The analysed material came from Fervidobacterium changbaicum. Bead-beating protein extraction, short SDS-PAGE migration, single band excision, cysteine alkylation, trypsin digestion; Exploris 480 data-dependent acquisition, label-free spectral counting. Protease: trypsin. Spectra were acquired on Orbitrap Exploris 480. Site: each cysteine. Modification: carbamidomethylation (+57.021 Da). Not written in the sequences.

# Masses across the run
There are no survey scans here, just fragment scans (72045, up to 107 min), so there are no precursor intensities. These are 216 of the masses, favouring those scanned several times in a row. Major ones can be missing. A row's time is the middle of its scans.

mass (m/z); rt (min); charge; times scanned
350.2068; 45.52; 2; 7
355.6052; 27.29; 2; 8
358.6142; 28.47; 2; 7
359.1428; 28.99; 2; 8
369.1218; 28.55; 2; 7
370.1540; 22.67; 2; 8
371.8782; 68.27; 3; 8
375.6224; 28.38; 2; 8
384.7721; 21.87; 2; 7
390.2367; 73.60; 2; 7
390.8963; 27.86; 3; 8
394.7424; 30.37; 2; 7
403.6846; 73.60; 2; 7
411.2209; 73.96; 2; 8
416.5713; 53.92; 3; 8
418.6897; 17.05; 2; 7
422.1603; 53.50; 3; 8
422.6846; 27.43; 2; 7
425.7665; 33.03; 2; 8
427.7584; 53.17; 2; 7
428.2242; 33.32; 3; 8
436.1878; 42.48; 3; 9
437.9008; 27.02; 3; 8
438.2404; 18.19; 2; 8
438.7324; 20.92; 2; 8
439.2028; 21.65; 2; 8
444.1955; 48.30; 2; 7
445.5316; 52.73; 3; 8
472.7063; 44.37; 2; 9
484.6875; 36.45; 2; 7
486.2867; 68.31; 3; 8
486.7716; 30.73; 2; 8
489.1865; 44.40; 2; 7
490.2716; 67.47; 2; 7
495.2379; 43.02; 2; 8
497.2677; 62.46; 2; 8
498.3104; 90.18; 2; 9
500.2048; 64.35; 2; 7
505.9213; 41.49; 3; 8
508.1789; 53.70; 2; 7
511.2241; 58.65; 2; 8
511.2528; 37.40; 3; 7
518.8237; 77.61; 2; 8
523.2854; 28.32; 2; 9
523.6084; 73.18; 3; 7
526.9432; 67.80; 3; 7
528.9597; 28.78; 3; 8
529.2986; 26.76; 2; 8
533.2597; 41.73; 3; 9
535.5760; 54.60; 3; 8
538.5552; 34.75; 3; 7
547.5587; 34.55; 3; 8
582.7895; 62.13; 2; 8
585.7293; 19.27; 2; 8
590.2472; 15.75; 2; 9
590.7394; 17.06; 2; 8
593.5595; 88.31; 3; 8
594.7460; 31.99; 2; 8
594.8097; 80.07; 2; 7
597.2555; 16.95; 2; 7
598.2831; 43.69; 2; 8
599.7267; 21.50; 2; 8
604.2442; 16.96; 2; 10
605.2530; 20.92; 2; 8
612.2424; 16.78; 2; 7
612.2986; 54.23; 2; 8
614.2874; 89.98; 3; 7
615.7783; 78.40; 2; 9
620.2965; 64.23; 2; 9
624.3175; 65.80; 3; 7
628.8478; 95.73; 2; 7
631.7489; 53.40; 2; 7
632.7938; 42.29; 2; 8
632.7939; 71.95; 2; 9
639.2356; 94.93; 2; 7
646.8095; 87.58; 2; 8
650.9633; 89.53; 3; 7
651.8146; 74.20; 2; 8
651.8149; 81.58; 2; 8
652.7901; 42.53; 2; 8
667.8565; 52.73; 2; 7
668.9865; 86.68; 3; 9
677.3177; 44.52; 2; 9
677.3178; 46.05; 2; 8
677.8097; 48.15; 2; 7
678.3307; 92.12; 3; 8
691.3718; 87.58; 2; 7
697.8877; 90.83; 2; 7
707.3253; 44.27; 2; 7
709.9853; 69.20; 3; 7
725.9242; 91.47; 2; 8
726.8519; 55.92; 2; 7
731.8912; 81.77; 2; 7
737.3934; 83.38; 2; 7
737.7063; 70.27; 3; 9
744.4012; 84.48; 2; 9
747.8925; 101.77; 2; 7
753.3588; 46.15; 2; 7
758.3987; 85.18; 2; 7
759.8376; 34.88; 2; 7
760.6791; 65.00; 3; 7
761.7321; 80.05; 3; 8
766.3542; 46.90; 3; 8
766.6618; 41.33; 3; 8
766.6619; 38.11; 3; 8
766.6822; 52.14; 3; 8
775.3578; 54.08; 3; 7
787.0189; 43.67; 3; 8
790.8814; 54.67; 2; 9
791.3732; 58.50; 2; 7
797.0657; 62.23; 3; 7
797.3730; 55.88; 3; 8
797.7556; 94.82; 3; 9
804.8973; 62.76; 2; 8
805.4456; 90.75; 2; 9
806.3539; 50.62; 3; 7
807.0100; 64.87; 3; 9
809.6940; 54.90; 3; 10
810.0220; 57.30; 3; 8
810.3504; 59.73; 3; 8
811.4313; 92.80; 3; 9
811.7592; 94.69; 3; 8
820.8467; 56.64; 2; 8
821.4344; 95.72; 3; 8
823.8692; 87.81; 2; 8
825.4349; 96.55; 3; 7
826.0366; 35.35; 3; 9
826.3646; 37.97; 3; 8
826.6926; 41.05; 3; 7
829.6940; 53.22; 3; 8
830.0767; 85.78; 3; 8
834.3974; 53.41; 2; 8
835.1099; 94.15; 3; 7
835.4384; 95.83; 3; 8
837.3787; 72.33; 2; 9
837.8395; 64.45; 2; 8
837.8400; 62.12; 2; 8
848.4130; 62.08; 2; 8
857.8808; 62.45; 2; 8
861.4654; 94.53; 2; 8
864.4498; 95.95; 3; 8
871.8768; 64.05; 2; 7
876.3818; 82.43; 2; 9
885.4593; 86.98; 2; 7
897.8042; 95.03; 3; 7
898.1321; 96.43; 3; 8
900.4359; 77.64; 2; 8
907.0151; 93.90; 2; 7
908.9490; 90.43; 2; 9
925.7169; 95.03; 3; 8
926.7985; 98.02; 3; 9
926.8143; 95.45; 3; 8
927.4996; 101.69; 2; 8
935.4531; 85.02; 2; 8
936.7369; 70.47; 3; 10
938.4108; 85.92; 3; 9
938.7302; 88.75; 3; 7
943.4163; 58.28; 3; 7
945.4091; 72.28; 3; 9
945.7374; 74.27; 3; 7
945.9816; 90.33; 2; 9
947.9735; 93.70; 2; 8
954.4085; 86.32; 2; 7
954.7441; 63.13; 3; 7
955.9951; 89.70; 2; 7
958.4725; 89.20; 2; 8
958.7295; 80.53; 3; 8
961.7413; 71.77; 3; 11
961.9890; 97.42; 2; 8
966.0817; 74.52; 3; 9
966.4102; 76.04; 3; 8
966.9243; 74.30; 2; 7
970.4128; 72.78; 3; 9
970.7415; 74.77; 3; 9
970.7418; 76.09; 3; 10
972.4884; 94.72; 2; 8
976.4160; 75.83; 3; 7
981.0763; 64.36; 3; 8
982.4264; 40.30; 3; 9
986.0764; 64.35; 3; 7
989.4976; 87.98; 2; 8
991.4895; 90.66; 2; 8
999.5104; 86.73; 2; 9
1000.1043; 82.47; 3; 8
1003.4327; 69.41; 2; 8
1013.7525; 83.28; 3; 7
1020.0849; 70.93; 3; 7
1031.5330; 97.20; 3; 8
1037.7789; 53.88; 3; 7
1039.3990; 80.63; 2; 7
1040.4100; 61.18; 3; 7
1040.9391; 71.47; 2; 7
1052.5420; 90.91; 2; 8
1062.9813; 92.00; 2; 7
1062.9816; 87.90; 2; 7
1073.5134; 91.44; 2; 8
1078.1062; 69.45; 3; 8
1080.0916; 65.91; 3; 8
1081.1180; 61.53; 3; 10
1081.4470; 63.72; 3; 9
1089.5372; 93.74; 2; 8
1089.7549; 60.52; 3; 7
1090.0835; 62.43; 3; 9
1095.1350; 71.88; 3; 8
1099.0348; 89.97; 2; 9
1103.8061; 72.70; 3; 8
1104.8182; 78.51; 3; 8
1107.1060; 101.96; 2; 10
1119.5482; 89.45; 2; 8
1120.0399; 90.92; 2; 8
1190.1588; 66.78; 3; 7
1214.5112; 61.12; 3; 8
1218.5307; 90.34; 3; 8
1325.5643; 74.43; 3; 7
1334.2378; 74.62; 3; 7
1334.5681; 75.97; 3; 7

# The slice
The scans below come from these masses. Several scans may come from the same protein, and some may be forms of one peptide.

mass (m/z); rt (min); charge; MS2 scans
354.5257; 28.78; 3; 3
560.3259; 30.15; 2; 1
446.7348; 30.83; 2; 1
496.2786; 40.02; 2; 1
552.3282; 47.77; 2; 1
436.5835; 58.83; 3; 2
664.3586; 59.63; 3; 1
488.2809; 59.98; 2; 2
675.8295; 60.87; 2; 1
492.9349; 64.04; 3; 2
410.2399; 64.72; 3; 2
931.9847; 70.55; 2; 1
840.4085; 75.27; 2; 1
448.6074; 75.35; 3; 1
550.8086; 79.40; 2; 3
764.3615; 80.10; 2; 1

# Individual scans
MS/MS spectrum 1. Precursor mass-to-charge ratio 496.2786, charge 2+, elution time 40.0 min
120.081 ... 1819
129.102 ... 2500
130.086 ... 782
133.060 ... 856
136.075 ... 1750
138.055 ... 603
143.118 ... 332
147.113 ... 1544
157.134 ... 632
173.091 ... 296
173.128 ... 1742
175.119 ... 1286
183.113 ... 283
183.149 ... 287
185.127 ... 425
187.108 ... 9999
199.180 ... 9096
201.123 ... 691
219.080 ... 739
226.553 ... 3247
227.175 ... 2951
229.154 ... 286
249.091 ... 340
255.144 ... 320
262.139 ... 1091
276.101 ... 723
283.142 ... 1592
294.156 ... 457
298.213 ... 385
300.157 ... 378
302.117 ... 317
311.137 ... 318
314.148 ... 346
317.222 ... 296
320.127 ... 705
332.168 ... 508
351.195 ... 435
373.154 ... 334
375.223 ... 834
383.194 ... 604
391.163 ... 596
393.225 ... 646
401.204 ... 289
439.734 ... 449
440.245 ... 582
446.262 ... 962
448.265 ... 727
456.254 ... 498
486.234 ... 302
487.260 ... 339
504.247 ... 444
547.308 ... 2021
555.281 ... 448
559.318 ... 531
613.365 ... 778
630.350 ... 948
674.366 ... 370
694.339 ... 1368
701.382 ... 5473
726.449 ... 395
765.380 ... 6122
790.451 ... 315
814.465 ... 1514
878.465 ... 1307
Call: LLAM[+15.9949]TALDK
Reliability: 0.99
Next best: -
Protein: Anti-sigma factor antagonist (CBS1_02450, A0ABX5QQH5)
Peak labels: y1-H2O 129.10, y1-NH3 130.09, y1 147.11, a2 199.18, b2 227.18, y2 262.14, b3 298.21, int. ALD 300.16, int. AM[+15.9949]T-H2O 302.12, int. AM[+15.9949]T 320.13, y7-CH4SO++ 351.20, y3 375.22, y7++ 383.19, int. AM[+15.9949]TA 391.16, int. TALD 401.20, y8++ 439.73, y4 446.26, y5 547.31, y6-CH4SO 630.35, y6 694.34, y7-CH4SO 701.38, y7 765.38, y8-CH4SO 814.47, y8 878.47

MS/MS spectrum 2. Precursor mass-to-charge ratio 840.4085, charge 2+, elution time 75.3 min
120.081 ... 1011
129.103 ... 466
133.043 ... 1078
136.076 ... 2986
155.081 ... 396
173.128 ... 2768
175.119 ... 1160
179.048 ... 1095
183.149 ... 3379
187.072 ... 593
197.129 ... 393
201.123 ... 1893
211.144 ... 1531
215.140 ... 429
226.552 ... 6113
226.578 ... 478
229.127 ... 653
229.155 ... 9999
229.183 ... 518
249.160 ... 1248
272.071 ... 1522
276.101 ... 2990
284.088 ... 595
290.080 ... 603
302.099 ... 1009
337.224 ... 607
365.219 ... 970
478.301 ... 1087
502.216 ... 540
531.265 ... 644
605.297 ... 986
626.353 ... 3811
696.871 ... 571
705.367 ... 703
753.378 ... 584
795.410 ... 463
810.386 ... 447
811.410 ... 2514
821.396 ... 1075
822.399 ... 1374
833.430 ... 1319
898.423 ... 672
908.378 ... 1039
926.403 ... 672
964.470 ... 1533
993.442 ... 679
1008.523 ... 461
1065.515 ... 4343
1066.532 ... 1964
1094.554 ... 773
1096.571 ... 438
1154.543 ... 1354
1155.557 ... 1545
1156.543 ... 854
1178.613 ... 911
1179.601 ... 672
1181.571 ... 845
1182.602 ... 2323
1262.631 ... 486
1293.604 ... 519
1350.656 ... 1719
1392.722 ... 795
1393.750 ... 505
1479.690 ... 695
Call: SLEGDITMQNAMTLR
Reliability: 0.99
Next best: -
Protein: Anti-sigma factor antagonist (CBS1_02450, A0ABX5QQH5)
Peak labels: a2 173.13, y1 175.12, b2 201.12, int. EGD-H2O 284.09, int. EGD 302.10, b5 502.22, y6 705.37, y7 833.43, y8 964.47, y9 1065.52, y10 1178.61, y12 1350.66, y13 1479.69

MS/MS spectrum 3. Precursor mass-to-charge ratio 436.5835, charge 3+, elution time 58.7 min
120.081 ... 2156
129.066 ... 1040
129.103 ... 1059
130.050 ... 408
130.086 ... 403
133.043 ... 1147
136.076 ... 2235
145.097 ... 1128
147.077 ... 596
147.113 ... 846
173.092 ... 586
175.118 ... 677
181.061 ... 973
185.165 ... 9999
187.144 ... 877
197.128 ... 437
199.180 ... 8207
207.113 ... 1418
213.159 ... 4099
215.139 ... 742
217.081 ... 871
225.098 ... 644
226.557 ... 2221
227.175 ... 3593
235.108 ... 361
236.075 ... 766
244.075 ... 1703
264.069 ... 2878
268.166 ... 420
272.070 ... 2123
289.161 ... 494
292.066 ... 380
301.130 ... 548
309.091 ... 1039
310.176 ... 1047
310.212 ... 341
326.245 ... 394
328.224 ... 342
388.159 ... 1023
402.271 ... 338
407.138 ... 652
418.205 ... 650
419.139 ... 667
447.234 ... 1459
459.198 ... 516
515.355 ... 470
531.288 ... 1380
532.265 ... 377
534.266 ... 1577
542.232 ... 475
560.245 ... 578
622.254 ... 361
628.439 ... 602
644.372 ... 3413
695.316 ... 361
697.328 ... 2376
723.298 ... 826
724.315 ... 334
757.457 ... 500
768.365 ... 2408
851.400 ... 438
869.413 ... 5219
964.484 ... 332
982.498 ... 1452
Call: LVLLTAYSHYK
Reliability: 0.99
Next best: -
Protein: Response regulator (CBS1_06460, A0ABX5QSB7)
Peak labels: y1-H2O 129.10, y1-NH3 130.09, imm Y 136.08, y2-NH3++ 147.08, y1 147.11, a2 185.17, b2 213.16, y2 310.18, int. LLT-H2O 310.21, b3 326.25, int. LLT 328.22, int. YSH 388.16, y3 447.23, int. AYSH 459.20, y4 534.27, y5 697.33, y6 768.37, y7-H2O 851.40, y7 869.41, y8-H2O 964.48, y8 982.50

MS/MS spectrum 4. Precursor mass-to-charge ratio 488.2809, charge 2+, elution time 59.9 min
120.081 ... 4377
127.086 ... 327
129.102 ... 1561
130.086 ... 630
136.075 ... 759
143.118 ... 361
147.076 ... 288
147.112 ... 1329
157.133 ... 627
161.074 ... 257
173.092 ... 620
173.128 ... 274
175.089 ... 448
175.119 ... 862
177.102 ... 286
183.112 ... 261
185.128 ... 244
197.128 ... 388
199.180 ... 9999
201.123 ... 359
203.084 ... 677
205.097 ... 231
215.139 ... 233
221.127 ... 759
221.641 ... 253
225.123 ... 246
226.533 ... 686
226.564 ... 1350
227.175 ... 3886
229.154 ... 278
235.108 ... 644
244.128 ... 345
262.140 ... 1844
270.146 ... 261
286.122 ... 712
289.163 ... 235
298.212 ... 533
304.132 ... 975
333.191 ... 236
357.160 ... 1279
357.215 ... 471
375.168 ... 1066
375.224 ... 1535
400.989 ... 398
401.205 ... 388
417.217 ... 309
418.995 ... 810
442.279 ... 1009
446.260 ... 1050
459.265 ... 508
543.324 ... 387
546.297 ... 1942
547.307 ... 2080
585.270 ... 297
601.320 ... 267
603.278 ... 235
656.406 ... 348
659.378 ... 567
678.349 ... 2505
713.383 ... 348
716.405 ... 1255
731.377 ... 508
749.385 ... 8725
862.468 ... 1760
Relative to scan 1, this peptide measures about 16.00 Da lighter. Shared peaks include scan 1's b2, b3, y1, y2, y3, y4 and y5. Shifted by that mass: that scan's y6 to 678.35, y7 to 749.39, y8 to 862.47.
Call: LLAMTALDK
Reliability: 0.99
Next best: -
Protein: Anti-sigma factor antagonist (CBS1_02450, A0ABX5QQH5)
Peak labels: y1-H2O 129.10, y1-NH3 130.09, y1 147.11, int. LA-CO 157.13, int. TA 173.09, int. AM-CO 175.09, int. LA 185.13, a2 199.18, int. AM 203.08, b2 227.18, y2-H2O 244.13, y2 262.14, int. AMT-H2O 286.12, b3 298.21, int. AMT 304.13, y3-H2O 357.22, int. AMTA 375.17, y3 375.22, int. TALD 401.21, int. LAMT 417.22, y4 446.26, y5 547.31, y6 678.35, y7-H2O 731.38, y7 749.39, y8 862.47

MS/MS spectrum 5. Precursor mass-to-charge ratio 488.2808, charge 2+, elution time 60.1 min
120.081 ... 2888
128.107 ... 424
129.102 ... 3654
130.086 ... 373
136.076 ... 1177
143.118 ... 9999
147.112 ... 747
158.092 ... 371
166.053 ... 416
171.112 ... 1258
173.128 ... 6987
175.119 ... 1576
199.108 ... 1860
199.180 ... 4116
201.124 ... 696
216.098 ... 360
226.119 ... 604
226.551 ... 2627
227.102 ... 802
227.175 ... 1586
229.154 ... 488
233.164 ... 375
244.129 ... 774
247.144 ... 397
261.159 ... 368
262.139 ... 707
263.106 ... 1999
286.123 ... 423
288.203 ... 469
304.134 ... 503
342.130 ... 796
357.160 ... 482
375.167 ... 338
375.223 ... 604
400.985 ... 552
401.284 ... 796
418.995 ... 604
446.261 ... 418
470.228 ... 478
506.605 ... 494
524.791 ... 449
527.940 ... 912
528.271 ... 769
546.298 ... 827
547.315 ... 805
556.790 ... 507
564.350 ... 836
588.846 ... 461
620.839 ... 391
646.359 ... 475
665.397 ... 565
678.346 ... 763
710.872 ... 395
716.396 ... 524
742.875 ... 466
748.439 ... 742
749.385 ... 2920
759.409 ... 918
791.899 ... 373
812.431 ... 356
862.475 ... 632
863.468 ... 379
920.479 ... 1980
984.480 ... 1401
Same precursor as scan 4 and at about the same time. Recurring here: scan 4's b2, y1, y2, y3, y4, y6, y7 and y8.
Call: LLAMTALDK
Reliability: 0.99
Next best: -
Protein: Anti-sigma factor antagonist (CBS1_02450, A0ABX5QQH5)
Peak labels: y1-H2O 129.10, y1-NH3 130.09, y1 147.11, a2 199.18, b2 227.18, y2-H2O 244.13, y2 262.14, y3 375.22, y4 446.26, y6 678.35, y7 749.39, y8 862.48

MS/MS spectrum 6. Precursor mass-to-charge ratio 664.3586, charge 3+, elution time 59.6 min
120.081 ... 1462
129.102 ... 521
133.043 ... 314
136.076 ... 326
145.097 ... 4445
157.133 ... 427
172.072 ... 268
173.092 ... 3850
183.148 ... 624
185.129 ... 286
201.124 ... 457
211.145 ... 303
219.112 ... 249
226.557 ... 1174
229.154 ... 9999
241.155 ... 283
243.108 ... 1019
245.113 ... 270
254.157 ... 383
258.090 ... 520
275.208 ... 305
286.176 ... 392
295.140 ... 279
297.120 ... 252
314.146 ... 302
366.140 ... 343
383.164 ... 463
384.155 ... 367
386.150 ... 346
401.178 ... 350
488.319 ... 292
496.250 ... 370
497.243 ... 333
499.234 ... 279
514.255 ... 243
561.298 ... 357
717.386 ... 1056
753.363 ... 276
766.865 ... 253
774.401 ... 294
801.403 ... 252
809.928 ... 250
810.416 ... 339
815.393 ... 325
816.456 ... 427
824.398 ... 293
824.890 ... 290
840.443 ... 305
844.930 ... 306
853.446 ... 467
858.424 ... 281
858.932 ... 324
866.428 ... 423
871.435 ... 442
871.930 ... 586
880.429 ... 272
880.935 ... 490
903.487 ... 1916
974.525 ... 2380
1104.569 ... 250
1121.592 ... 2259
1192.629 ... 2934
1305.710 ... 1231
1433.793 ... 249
Call: TALSANGAIAFASVNDNVKK
Reliability: 0.99
Next best: -
Protein: Anti-sigma factor antagonist (CBS1_02450, A0ABX5QQH5)
Peak labels: imm F 120.08, y1-H2O 129.10, a2 145.10, int. AL-CO 157.13, int. NG 172.07, b2 173.09, int. AL 185.13, int. LS 201.12, int. AF 219.11, int. ANG 243.11, y2 275.21, b3 286.18, int. ANGA 314.15, y4 488.32, y10++ 561.30, y6 717.39, y16++ 809.93, y7 816.46, y17-NH3++ 844.93, y17++ 853.45, y8 903.49, y9 974.53, y10-NH3 1104.57, y10 1121.59, y11 1192.63, y12 1305.71

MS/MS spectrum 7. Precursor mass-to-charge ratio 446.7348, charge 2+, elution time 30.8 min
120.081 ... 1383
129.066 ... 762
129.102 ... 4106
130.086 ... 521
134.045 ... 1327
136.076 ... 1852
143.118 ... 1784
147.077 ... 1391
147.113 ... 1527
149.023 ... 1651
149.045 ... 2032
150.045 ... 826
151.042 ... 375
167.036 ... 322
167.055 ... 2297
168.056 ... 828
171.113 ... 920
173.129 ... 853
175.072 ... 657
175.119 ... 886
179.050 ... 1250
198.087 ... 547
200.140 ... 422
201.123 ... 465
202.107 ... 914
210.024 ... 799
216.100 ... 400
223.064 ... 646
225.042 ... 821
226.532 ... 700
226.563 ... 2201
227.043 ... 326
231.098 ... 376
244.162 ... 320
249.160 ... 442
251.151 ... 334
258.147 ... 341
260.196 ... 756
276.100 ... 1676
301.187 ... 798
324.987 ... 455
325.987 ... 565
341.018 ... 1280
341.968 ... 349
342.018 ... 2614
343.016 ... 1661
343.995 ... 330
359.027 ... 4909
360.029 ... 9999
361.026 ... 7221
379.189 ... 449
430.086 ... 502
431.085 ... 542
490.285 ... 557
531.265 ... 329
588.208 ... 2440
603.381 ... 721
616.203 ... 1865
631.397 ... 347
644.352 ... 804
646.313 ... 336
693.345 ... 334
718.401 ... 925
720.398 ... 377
Call: SSDLTELK
Reliability: 0.90
Next best: -
Protein: Response regulator (CBS1_06460, A0ABX5QSB7)
Peak labels: y1-H2O 129.10, y1-NH3 130.09, a2 147.08, y1 147.11, b2 175.07, y2 260.20, y4 490.29, y5 603.38, y6 718.40

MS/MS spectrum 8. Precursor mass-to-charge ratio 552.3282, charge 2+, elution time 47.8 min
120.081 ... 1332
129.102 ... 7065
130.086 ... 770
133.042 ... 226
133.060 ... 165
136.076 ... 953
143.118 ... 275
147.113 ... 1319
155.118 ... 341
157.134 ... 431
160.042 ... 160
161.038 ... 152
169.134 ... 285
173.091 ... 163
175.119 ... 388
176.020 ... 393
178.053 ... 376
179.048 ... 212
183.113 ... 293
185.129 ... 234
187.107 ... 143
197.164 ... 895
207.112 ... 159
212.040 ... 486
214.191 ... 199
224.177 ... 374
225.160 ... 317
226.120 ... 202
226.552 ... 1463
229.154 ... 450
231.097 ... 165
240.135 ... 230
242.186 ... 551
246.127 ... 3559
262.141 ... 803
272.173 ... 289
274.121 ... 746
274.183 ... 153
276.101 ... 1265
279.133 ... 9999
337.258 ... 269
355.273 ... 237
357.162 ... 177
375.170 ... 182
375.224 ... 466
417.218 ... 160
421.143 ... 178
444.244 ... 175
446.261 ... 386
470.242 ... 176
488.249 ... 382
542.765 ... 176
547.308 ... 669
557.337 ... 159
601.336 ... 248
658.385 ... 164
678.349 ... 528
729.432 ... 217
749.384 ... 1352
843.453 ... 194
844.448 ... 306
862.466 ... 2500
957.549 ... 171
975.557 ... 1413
Relative to scan 4, this peptide measures about 128.09 Da heavier. Recurring here: scan 4's y1, y2, y3, y4, y5, y6, y7 and y8. Shifted by that mass: scan 4's b2 to 355.27 (b3 here).
Call: KLLAMTALDK
Reliability: 0.99
Next best: -
Protein: Anti-sigma factor antagonist (CBS1_02450, A0ABX5QQH5)
Peak labels: y1-H2O 129.10, y1-NH3 130.09, y1 147.11, a2 214.19, b2-H2O 224.18, b2-NH3 225.16, b2 242.19, y2 262.14, b3-H2O 337.26, b3 355.27, int. AMTA 375.17, y3 375.22, int. LAMT 417.22, y4 446.26, y5 547.31, y6 678.35, b7 729.43, y7 749.38, y8 862.47, b9 957.55, y9 975.56

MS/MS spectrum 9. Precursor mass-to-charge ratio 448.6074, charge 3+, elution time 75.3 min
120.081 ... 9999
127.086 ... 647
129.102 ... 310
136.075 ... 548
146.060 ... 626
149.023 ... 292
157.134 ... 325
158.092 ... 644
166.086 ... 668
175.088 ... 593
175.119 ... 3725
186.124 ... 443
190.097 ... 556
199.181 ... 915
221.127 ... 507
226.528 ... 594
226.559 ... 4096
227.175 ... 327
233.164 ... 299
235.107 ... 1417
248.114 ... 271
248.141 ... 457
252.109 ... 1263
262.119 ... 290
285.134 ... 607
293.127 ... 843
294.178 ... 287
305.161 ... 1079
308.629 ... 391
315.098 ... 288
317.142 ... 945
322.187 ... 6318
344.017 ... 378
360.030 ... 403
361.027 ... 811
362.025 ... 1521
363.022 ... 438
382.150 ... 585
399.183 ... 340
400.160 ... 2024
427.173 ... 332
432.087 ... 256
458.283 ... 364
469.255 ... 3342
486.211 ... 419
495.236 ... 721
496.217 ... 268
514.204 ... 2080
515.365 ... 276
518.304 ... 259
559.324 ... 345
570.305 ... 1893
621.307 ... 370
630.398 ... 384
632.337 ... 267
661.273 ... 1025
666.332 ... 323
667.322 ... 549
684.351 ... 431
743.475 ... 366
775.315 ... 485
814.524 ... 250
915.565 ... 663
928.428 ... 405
Compared with scan 4, this peptide measures about 368.25 Da heavier. Shared peaks include scan 4's b2. Shifted by that mass: scan 4's y1 to 515.37 (y4 here), y2 to 630.40 (y5 here), y3 to 743.48 (y6 here), y4 to 814.52 (y7 here), y5 to 915.57 (y8 here).
Call: LLAMTALDKVIR
Reliability: 0.90
Next best: -
Protein: Anti-sigma factor antagonist (CBS1_02450, A0ABX5QQH5)
Peak labels: y1-NH3 158.09, y1 175.12, a2 199.18, b2 227.18, y8++ 458.28, y4 515.37, y10++ 559.32, y5 630.40, y6 743.48, y7 814.52, y8 915.57
Probably co-isolated: DFHNFNTFFR (3+, m/z 448.88): y2 322.19, b3 400.16, y3 469.26, b4 514.20, y4 570.31, b5 661.27, b6 775.32

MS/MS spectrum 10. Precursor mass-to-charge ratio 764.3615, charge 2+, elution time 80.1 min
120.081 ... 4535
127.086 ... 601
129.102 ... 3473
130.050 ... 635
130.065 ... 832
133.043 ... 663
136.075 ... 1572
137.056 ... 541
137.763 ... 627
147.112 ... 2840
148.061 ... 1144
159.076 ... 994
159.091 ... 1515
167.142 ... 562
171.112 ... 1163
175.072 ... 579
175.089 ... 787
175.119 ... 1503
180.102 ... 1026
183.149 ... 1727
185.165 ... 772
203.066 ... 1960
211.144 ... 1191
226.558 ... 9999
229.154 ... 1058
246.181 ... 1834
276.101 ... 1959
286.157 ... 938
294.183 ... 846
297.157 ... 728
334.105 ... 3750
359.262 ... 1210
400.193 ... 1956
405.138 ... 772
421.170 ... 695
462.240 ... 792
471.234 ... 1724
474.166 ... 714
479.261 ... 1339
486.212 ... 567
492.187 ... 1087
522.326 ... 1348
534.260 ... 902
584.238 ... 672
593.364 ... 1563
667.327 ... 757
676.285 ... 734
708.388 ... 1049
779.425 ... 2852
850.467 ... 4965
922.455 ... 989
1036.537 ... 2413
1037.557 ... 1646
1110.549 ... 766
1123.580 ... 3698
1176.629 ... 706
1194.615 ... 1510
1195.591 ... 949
Call: SDMASWAADAYIVK
Reliability: 0.99
Next best: -
Protein: Response regulator (CBS1_06460, A0ABX5QSB7)
Peak labels: y1-H2O 129.10, imm Y 136.08, y1 147.11, int. AS 159.08, imm W 159.09, a2 175.07, b2 203.07, y2-NH3 229.15, y2 246.18, b3 334.11, y3 359.26, b4 405.14, int. ADAY 421.17, b5-H2O 474.17, y4 522.33, y5 593.36, y6 708.39, y7 779.43, y8 850.47, y9 1036.54, y10 1123.58, y11 1194.62

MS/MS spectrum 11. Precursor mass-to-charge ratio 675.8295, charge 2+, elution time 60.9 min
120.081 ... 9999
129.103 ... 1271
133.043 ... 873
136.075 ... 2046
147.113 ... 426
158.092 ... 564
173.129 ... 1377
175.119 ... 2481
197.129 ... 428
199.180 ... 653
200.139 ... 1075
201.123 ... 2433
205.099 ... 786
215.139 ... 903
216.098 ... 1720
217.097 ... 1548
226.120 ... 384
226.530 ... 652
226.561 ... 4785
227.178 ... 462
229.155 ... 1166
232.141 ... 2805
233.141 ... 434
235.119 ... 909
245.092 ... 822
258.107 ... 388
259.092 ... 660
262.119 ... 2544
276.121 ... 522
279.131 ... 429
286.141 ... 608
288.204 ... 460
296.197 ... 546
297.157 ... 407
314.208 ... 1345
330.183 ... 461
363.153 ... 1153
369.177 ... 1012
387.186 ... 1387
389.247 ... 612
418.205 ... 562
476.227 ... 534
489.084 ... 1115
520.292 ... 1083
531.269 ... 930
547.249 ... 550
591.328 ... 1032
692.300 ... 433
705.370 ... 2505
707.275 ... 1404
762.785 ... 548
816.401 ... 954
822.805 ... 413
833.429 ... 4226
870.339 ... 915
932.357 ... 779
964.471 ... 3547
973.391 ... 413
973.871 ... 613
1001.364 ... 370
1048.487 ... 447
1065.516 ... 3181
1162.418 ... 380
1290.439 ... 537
Compared with scan 2, this peptide measures about 329.16 Da lighter. The peaks in common include that scan's y1, y6, y7, y8 and y9.
Call: GDITMQNAMTLR
Reliability: 0.99
Next best: -
Protein: Anti-sigma factor antagonist (CBS1_02450, A0ABX5QQH5)
Peak labels: y1-NH3 158.09, y1 175.12, b3 286.14, y2 288.20, b4-H2O 369.18, b4 387.19, y3 389.25, y4 520.29, y5 591.33, y6 705.37, y7-NH3 816.40, y7 833.43, y8 964.47, y9-NH3 1048.49, y9 1065.52

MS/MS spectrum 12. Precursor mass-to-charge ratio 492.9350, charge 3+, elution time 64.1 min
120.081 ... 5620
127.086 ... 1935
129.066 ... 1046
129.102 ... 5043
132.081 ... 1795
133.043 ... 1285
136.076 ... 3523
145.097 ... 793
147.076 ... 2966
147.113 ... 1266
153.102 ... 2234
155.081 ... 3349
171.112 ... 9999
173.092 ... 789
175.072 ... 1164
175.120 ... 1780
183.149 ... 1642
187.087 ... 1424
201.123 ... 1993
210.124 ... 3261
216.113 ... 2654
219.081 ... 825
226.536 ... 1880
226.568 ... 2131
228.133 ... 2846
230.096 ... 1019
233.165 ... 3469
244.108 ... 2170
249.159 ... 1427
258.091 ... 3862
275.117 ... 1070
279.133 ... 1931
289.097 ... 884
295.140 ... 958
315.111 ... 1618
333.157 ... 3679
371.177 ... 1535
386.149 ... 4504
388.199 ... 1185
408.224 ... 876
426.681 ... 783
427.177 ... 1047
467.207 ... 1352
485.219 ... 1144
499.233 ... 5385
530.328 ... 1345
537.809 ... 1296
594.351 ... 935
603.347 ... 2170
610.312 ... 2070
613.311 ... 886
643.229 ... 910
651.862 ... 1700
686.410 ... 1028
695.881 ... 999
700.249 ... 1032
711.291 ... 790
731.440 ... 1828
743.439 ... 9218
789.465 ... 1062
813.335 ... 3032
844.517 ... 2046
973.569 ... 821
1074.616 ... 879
Relative to scan 7, the neutral mass is about 584.33 Da heavier. Shared peaks include that scan's b2. Moved by the same mass: that scan's y1 to 731.44 (y6 here), y2 to 844.52 (y7 here), y4 to 1074.62 (y9 here).
Call: SSDLTELKEVISR
Reliability: 0.90
Next best: -
Protein: Response regulator (CBS1_06460, A0ABX5QSB7)
Peak labels: a2 147.08, b2 175.07, y1 175.12, y9++ 537.81, y10++ 594.35, y5 603.35, y11++ 651.86, y6 731.44, y7 844.52, y8 973.57, y9 1074.62

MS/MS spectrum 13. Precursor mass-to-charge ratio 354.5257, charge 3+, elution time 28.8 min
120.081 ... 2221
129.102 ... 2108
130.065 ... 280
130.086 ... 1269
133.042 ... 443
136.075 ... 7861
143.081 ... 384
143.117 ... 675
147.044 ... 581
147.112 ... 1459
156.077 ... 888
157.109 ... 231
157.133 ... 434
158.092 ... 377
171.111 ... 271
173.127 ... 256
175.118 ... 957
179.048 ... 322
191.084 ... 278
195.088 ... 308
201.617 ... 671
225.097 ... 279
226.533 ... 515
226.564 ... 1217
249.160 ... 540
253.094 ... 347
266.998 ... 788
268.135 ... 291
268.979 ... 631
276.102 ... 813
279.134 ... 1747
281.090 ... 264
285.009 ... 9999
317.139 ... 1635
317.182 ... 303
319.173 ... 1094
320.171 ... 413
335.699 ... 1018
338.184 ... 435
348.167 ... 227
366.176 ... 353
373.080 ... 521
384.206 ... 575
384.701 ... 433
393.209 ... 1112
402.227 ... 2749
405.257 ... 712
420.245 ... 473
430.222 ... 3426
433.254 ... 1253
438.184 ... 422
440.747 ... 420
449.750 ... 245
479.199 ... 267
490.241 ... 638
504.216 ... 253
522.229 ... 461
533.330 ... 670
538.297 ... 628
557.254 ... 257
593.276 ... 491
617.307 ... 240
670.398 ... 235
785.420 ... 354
Call: no confident match

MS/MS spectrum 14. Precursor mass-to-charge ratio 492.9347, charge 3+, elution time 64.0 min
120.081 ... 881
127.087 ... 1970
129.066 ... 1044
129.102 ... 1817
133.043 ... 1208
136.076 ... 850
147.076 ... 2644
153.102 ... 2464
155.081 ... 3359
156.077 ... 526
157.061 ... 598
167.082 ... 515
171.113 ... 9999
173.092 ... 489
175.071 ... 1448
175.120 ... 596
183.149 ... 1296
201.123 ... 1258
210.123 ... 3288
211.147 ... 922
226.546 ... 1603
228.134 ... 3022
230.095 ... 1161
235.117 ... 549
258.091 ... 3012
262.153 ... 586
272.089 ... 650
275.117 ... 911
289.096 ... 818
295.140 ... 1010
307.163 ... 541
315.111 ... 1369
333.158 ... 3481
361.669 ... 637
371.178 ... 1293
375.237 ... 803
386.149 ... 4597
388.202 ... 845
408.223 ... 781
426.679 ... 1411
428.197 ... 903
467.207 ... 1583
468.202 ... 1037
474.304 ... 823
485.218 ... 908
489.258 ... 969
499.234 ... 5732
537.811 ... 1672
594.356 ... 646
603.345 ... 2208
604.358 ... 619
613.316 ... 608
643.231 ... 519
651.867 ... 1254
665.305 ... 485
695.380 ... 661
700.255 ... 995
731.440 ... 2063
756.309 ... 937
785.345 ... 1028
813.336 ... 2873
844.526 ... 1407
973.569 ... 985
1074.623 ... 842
The same precursor as scan 12 and at about the same time. Shared peaks include that scan's y5, y6, y7, y8, y9, y9++, y10++ and y11++.
Call: SSDLTELKEVISR
Reliability: 0.99
Next best: -
Protein: Response regulator (CBS1_06460, A0ABX5QSB7)
Peak labels: a2 147.08, b2-H2O 157.06, b2 175.07, y1 175.12, y2 262.15, b3-H2O 272.09, y3 375.24, y4 474.30, y9++ 537.81, y10++ 594.36, y5 603.35, y11++ 651.87, y12++ 695.38, y6 731.44, y7 844.53, y8 973.57, y9 1074.62

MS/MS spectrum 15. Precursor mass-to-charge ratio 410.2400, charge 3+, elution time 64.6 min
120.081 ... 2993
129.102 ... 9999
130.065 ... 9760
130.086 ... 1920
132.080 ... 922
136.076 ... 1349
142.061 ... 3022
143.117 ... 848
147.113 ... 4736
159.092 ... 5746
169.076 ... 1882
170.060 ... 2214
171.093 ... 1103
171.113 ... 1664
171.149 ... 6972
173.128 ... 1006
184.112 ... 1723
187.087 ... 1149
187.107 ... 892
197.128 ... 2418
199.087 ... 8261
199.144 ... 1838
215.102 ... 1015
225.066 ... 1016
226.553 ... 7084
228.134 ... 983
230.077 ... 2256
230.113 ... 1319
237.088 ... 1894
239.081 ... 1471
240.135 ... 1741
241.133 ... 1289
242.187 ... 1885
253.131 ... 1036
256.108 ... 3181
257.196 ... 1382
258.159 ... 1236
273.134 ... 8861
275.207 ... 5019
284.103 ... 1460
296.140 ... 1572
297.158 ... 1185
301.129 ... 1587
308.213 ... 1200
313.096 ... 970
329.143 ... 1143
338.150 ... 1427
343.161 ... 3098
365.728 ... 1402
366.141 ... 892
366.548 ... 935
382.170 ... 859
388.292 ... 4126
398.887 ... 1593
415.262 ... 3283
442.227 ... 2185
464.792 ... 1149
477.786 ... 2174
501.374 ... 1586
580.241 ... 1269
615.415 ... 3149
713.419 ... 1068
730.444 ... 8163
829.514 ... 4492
Call: NWVVDNLIKK
Reliability: 0.99
Next best: -
Protein: Anti-sigma factor antagonist (CBS1_02450, A0ABX5QQH5)
Peak labels: y1-H2O 129.10, y1-NH3 130.09, y1 147.11, imm W 159.09, y2-H2O 257.20, a2 273.13, y2 275.21, b2-NH3 284.10, b2 301.13, y5++ 308.21, int. VDN 329.14, int. DNL 343.16, y6++ 365.73, y3 388.29, y7++ 415.26, int. VDNL 442.23, y8++ 464.79, y4 501.37, y5 615.42, y6-NH3 713.42, y6 730.44, y7 829.51

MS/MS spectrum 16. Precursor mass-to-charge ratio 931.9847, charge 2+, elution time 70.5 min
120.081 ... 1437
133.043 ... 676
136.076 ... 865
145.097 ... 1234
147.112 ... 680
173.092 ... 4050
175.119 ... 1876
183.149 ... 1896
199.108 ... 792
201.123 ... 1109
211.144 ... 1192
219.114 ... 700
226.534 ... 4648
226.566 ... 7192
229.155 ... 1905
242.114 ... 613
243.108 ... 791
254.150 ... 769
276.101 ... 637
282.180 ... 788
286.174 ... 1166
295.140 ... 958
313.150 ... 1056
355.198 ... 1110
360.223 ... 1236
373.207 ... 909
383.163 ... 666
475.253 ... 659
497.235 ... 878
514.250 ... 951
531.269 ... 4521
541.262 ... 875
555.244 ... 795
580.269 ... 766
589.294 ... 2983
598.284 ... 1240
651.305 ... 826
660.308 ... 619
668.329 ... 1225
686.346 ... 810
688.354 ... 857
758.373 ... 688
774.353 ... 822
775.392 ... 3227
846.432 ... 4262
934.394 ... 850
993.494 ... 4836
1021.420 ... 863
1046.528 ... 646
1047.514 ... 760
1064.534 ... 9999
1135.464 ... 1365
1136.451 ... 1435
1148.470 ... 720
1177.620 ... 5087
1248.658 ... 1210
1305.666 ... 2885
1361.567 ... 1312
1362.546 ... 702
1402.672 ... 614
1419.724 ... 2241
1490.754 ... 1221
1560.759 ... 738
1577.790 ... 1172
Compared with scan 6, the neutral mass is about 128.10 Da lighter. The peaks in common include that scan's b2 and b3. Moved by the same mass: that scan's y2 to 147.11 (y1 here), y4 to 360.22 (y3 here), y6 to 589.29 (y5 here), y7 to 688.35 (y6 here), y8 to 775.39 (y7 here).
Call: TALSANGAIAFASVNDNVK
Reliability: 0.99
Next best: -
Protein: Anti-sigma factor antagonist (CBS1_02450, A0ABX5QQH5)
Peak labels: imm F 120.08, a2 145.10, y1 147.11, b2 173.09, int. LS 201.12, int. AF 219.11, y2-NH3 229.16, int. ANG 243.11, b3 286.17, b4-H2O 355.20, y3 360.22, b4 373.21, y4 475.25, b6-NH3 541.26, y5 589.29, b7-NH3 598.28, b8-H2O 668.33, b8 686.35, y6 688.35, y7-NH3 758.37, y7 775.39, y8 846.43, y9 993.49, y10-H2O 1046.53, y10-NH3 1047.51, y10 1064.53, y11 1177.62, y12 1248.66, y13 1305.67, y14 1419.72, y15 1490.75, y16-NH3 1560.76, y16 1577.79

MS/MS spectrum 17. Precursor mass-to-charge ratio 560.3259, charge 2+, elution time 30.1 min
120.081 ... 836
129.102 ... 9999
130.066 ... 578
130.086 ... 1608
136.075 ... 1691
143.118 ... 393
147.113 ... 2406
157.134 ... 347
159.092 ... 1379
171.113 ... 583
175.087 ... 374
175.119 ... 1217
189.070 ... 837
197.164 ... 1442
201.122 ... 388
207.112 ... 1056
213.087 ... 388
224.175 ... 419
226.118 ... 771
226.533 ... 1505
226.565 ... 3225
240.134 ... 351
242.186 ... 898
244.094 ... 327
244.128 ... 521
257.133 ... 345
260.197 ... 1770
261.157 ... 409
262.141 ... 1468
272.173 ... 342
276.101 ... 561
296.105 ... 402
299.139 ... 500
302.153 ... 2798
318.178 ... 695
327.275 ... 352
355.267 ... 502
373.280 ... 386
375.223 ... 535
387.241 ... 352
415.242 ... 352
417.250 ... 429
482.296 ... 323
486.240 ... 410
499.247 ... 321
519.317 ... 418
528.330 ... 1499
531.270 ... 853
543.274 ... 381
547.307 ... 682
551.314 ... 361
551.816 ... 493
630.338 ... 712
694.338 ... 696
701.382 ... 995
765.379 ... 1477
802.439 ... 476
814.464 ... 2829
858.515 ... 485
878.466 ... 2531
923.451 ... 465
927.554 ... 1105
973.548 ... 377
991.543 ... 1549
Against scan 8, the neutral mass is about 16.00 Da heavier. Shared peaks include scan 8's b2, b3, y1, y2, y3 and y5. Moved by the same mass: scan 8's b9 to 973.55, y6 to 694.34, y7 to 765.38, y8 to 878.47, y9 to 991.54.
Call: KLLAM[+15.9949]TALDK
Reliability: 0.99
Next best: -
Protein: Anti-sigma factor antagonist (CBS1_02450, A0ABX5QQH5)
Peak labels: y1-H2O 129.10, y1-NH3 130.09, y1 147.11, b2-H2O 224.18, b2 242.19, y2-H2O 244.13, y2 262.14, a3 327.28, b3 355.27, y3 375.22, y5 547.31, precursor-H2O++ 551.31, precursor-NH3++ 551.82, y6 694.34, y7-CH4SO 701.38, y7 765.38, y8-CH4SO 814.46, b8 858.52, y8 878.47, y9-CH4SO 927.55, b9 973.55, y9 991.54

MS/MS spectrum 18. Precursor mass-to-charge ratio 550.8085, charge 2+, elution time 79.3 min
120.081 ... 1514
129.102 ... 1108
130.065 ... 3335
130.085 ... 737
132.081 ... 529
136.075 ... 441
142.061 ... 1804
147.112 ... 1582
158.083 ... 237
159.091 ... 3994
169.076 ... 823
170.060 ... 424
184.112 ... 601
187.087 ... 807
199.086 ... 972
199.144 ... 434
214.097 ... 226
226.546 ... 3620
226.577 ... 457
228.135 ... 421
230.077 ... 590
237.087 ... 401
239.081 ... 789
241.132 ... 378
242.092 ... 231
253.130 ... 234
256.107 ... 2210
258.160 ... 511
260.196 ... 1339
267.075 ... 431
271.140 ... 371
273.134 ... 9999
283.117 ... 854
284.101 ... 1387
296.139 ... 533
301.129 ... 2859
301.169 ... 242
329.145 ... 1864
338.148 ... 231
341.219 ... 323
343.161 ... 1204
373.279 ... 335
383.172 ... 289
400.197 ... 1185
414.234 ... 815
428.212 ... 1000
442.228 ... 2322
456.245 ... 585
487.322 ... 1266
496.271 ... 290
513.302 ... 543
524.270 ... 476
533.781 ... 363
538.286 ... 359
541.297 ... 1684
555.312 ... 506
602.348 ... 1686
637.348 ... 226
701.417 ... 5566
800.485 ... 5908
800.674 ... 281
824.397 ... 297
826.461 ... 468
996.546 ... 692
Compared with scan 15, the neutral mass is about 128.10 Da lighter. The peaks in common include that scan's b2 and y1. Moved by the same mass: that scan's y3 to 260.20 (y2 here), y4 to 373.28 (y3 here), y5 to 487.32 (y4 here), y6 to 602.35 (y5 here), y7 to 701.42 (y6 here).
Call: NWVVDNLIK
Reliability: 0.99
Next best: -
Protein: Anti-sigma factor antagonist (CBS1_02450, A0ABX5QQH5)
Peak labels: y1-H2O 129.10, y1-NH3 130.09, y1 147.11, imm W 159.09, int. VV 199.14, int. NL 228.14, int. DN 230.08, y2 260.20, a2 273.13, b2-H2O 283.12, b2-NH3 284.10, b2 301.13, int. VDN 329.15, int. NLI 341.22, int. DNL 343.16, y3 373.28, b3-NH3 383.17, b3 400.20, int. VVDN 428.21, int. VDNL 442.23, int. DNLI 456.25, y4 487.32, y5 602.35, y6 701.42, y7 800.49, b7-NH3 824.40

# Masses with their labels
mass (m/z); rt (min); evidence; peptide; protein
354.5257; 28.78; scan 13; unknown; -
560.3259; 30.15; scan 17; KLLAM[+15.9949]TALDK; Anti-sigma factor antagonist (A0ABX5QQH5)
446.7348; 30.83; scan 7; SSDLTELK; Response regulator (A0ABX5QSB7)
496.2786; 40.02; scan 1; LLAM[+15.9949]TALDK; Anti-sigma factor antagonist (A0ABX5QQH5)
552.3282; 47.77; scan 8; KLLAMTALDK; Anti-sigma factor antagonist (A0ABX5QQH5)
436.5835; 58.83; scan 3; LVLLTAYSHYK; Response regulator (A0ABX5QSB7)
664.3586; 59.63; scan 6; TALSANGAIAFASVNDNVKK; Anti-sigma factor antagonist (A0ABX5QQH5)
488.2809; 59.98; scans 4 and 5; LLAMTALDK; Anti-sigma factor antagonist (A0ABX5QQH5)
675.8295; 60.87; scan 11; GDITMQNAMTLR; Anti-sigma factor antagonist (A0ABX5QQH5)
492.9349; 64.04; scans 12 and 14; SSDLTELKEVISR; Response regulator (A0ABX5QSB7)
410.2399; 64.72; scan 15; NWVVDNLIKK; Anti-sigma factor antagonist (A0ABX5QQH5)
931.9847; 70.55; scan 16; TALSANGAIAFASVNDNVK; Anti-sigma factor antagonist (A0ABX5QQH5)
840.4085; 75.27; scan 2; SLEGDITMQNAMTLR; Anti-sigma factor antagonist (A0ABX5QQH5)
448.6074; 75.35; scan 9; LLAMTALDKVIR; Anti-sigma factor antagonist (A0ABX5QQH5)
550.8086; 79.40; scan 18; NWVVDNLIK; Anti-sigma factor antagonist (A0ABX5QQH5)
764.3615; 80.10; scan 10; SDMASWAADAYIVK; Response regulator (A0ABX5QSB7)

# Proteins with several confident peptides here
- Scans 1, 2, 4, 5, 6, 8, 9, 11, 15, 16, 17 and 18: 9 peptides of Anti-sigma factor antagonist (CBS1_02450, A0ABX5QQH5). These scans cover residues 14-38 and 67-98 of its 111 residues.
- Scans 3, 7, 10, 12 and 14: 4 peptides of Response regulator (CBS1_06460, A0ABX5QSB7). These scans cover residues 78-115 of its 119 residues.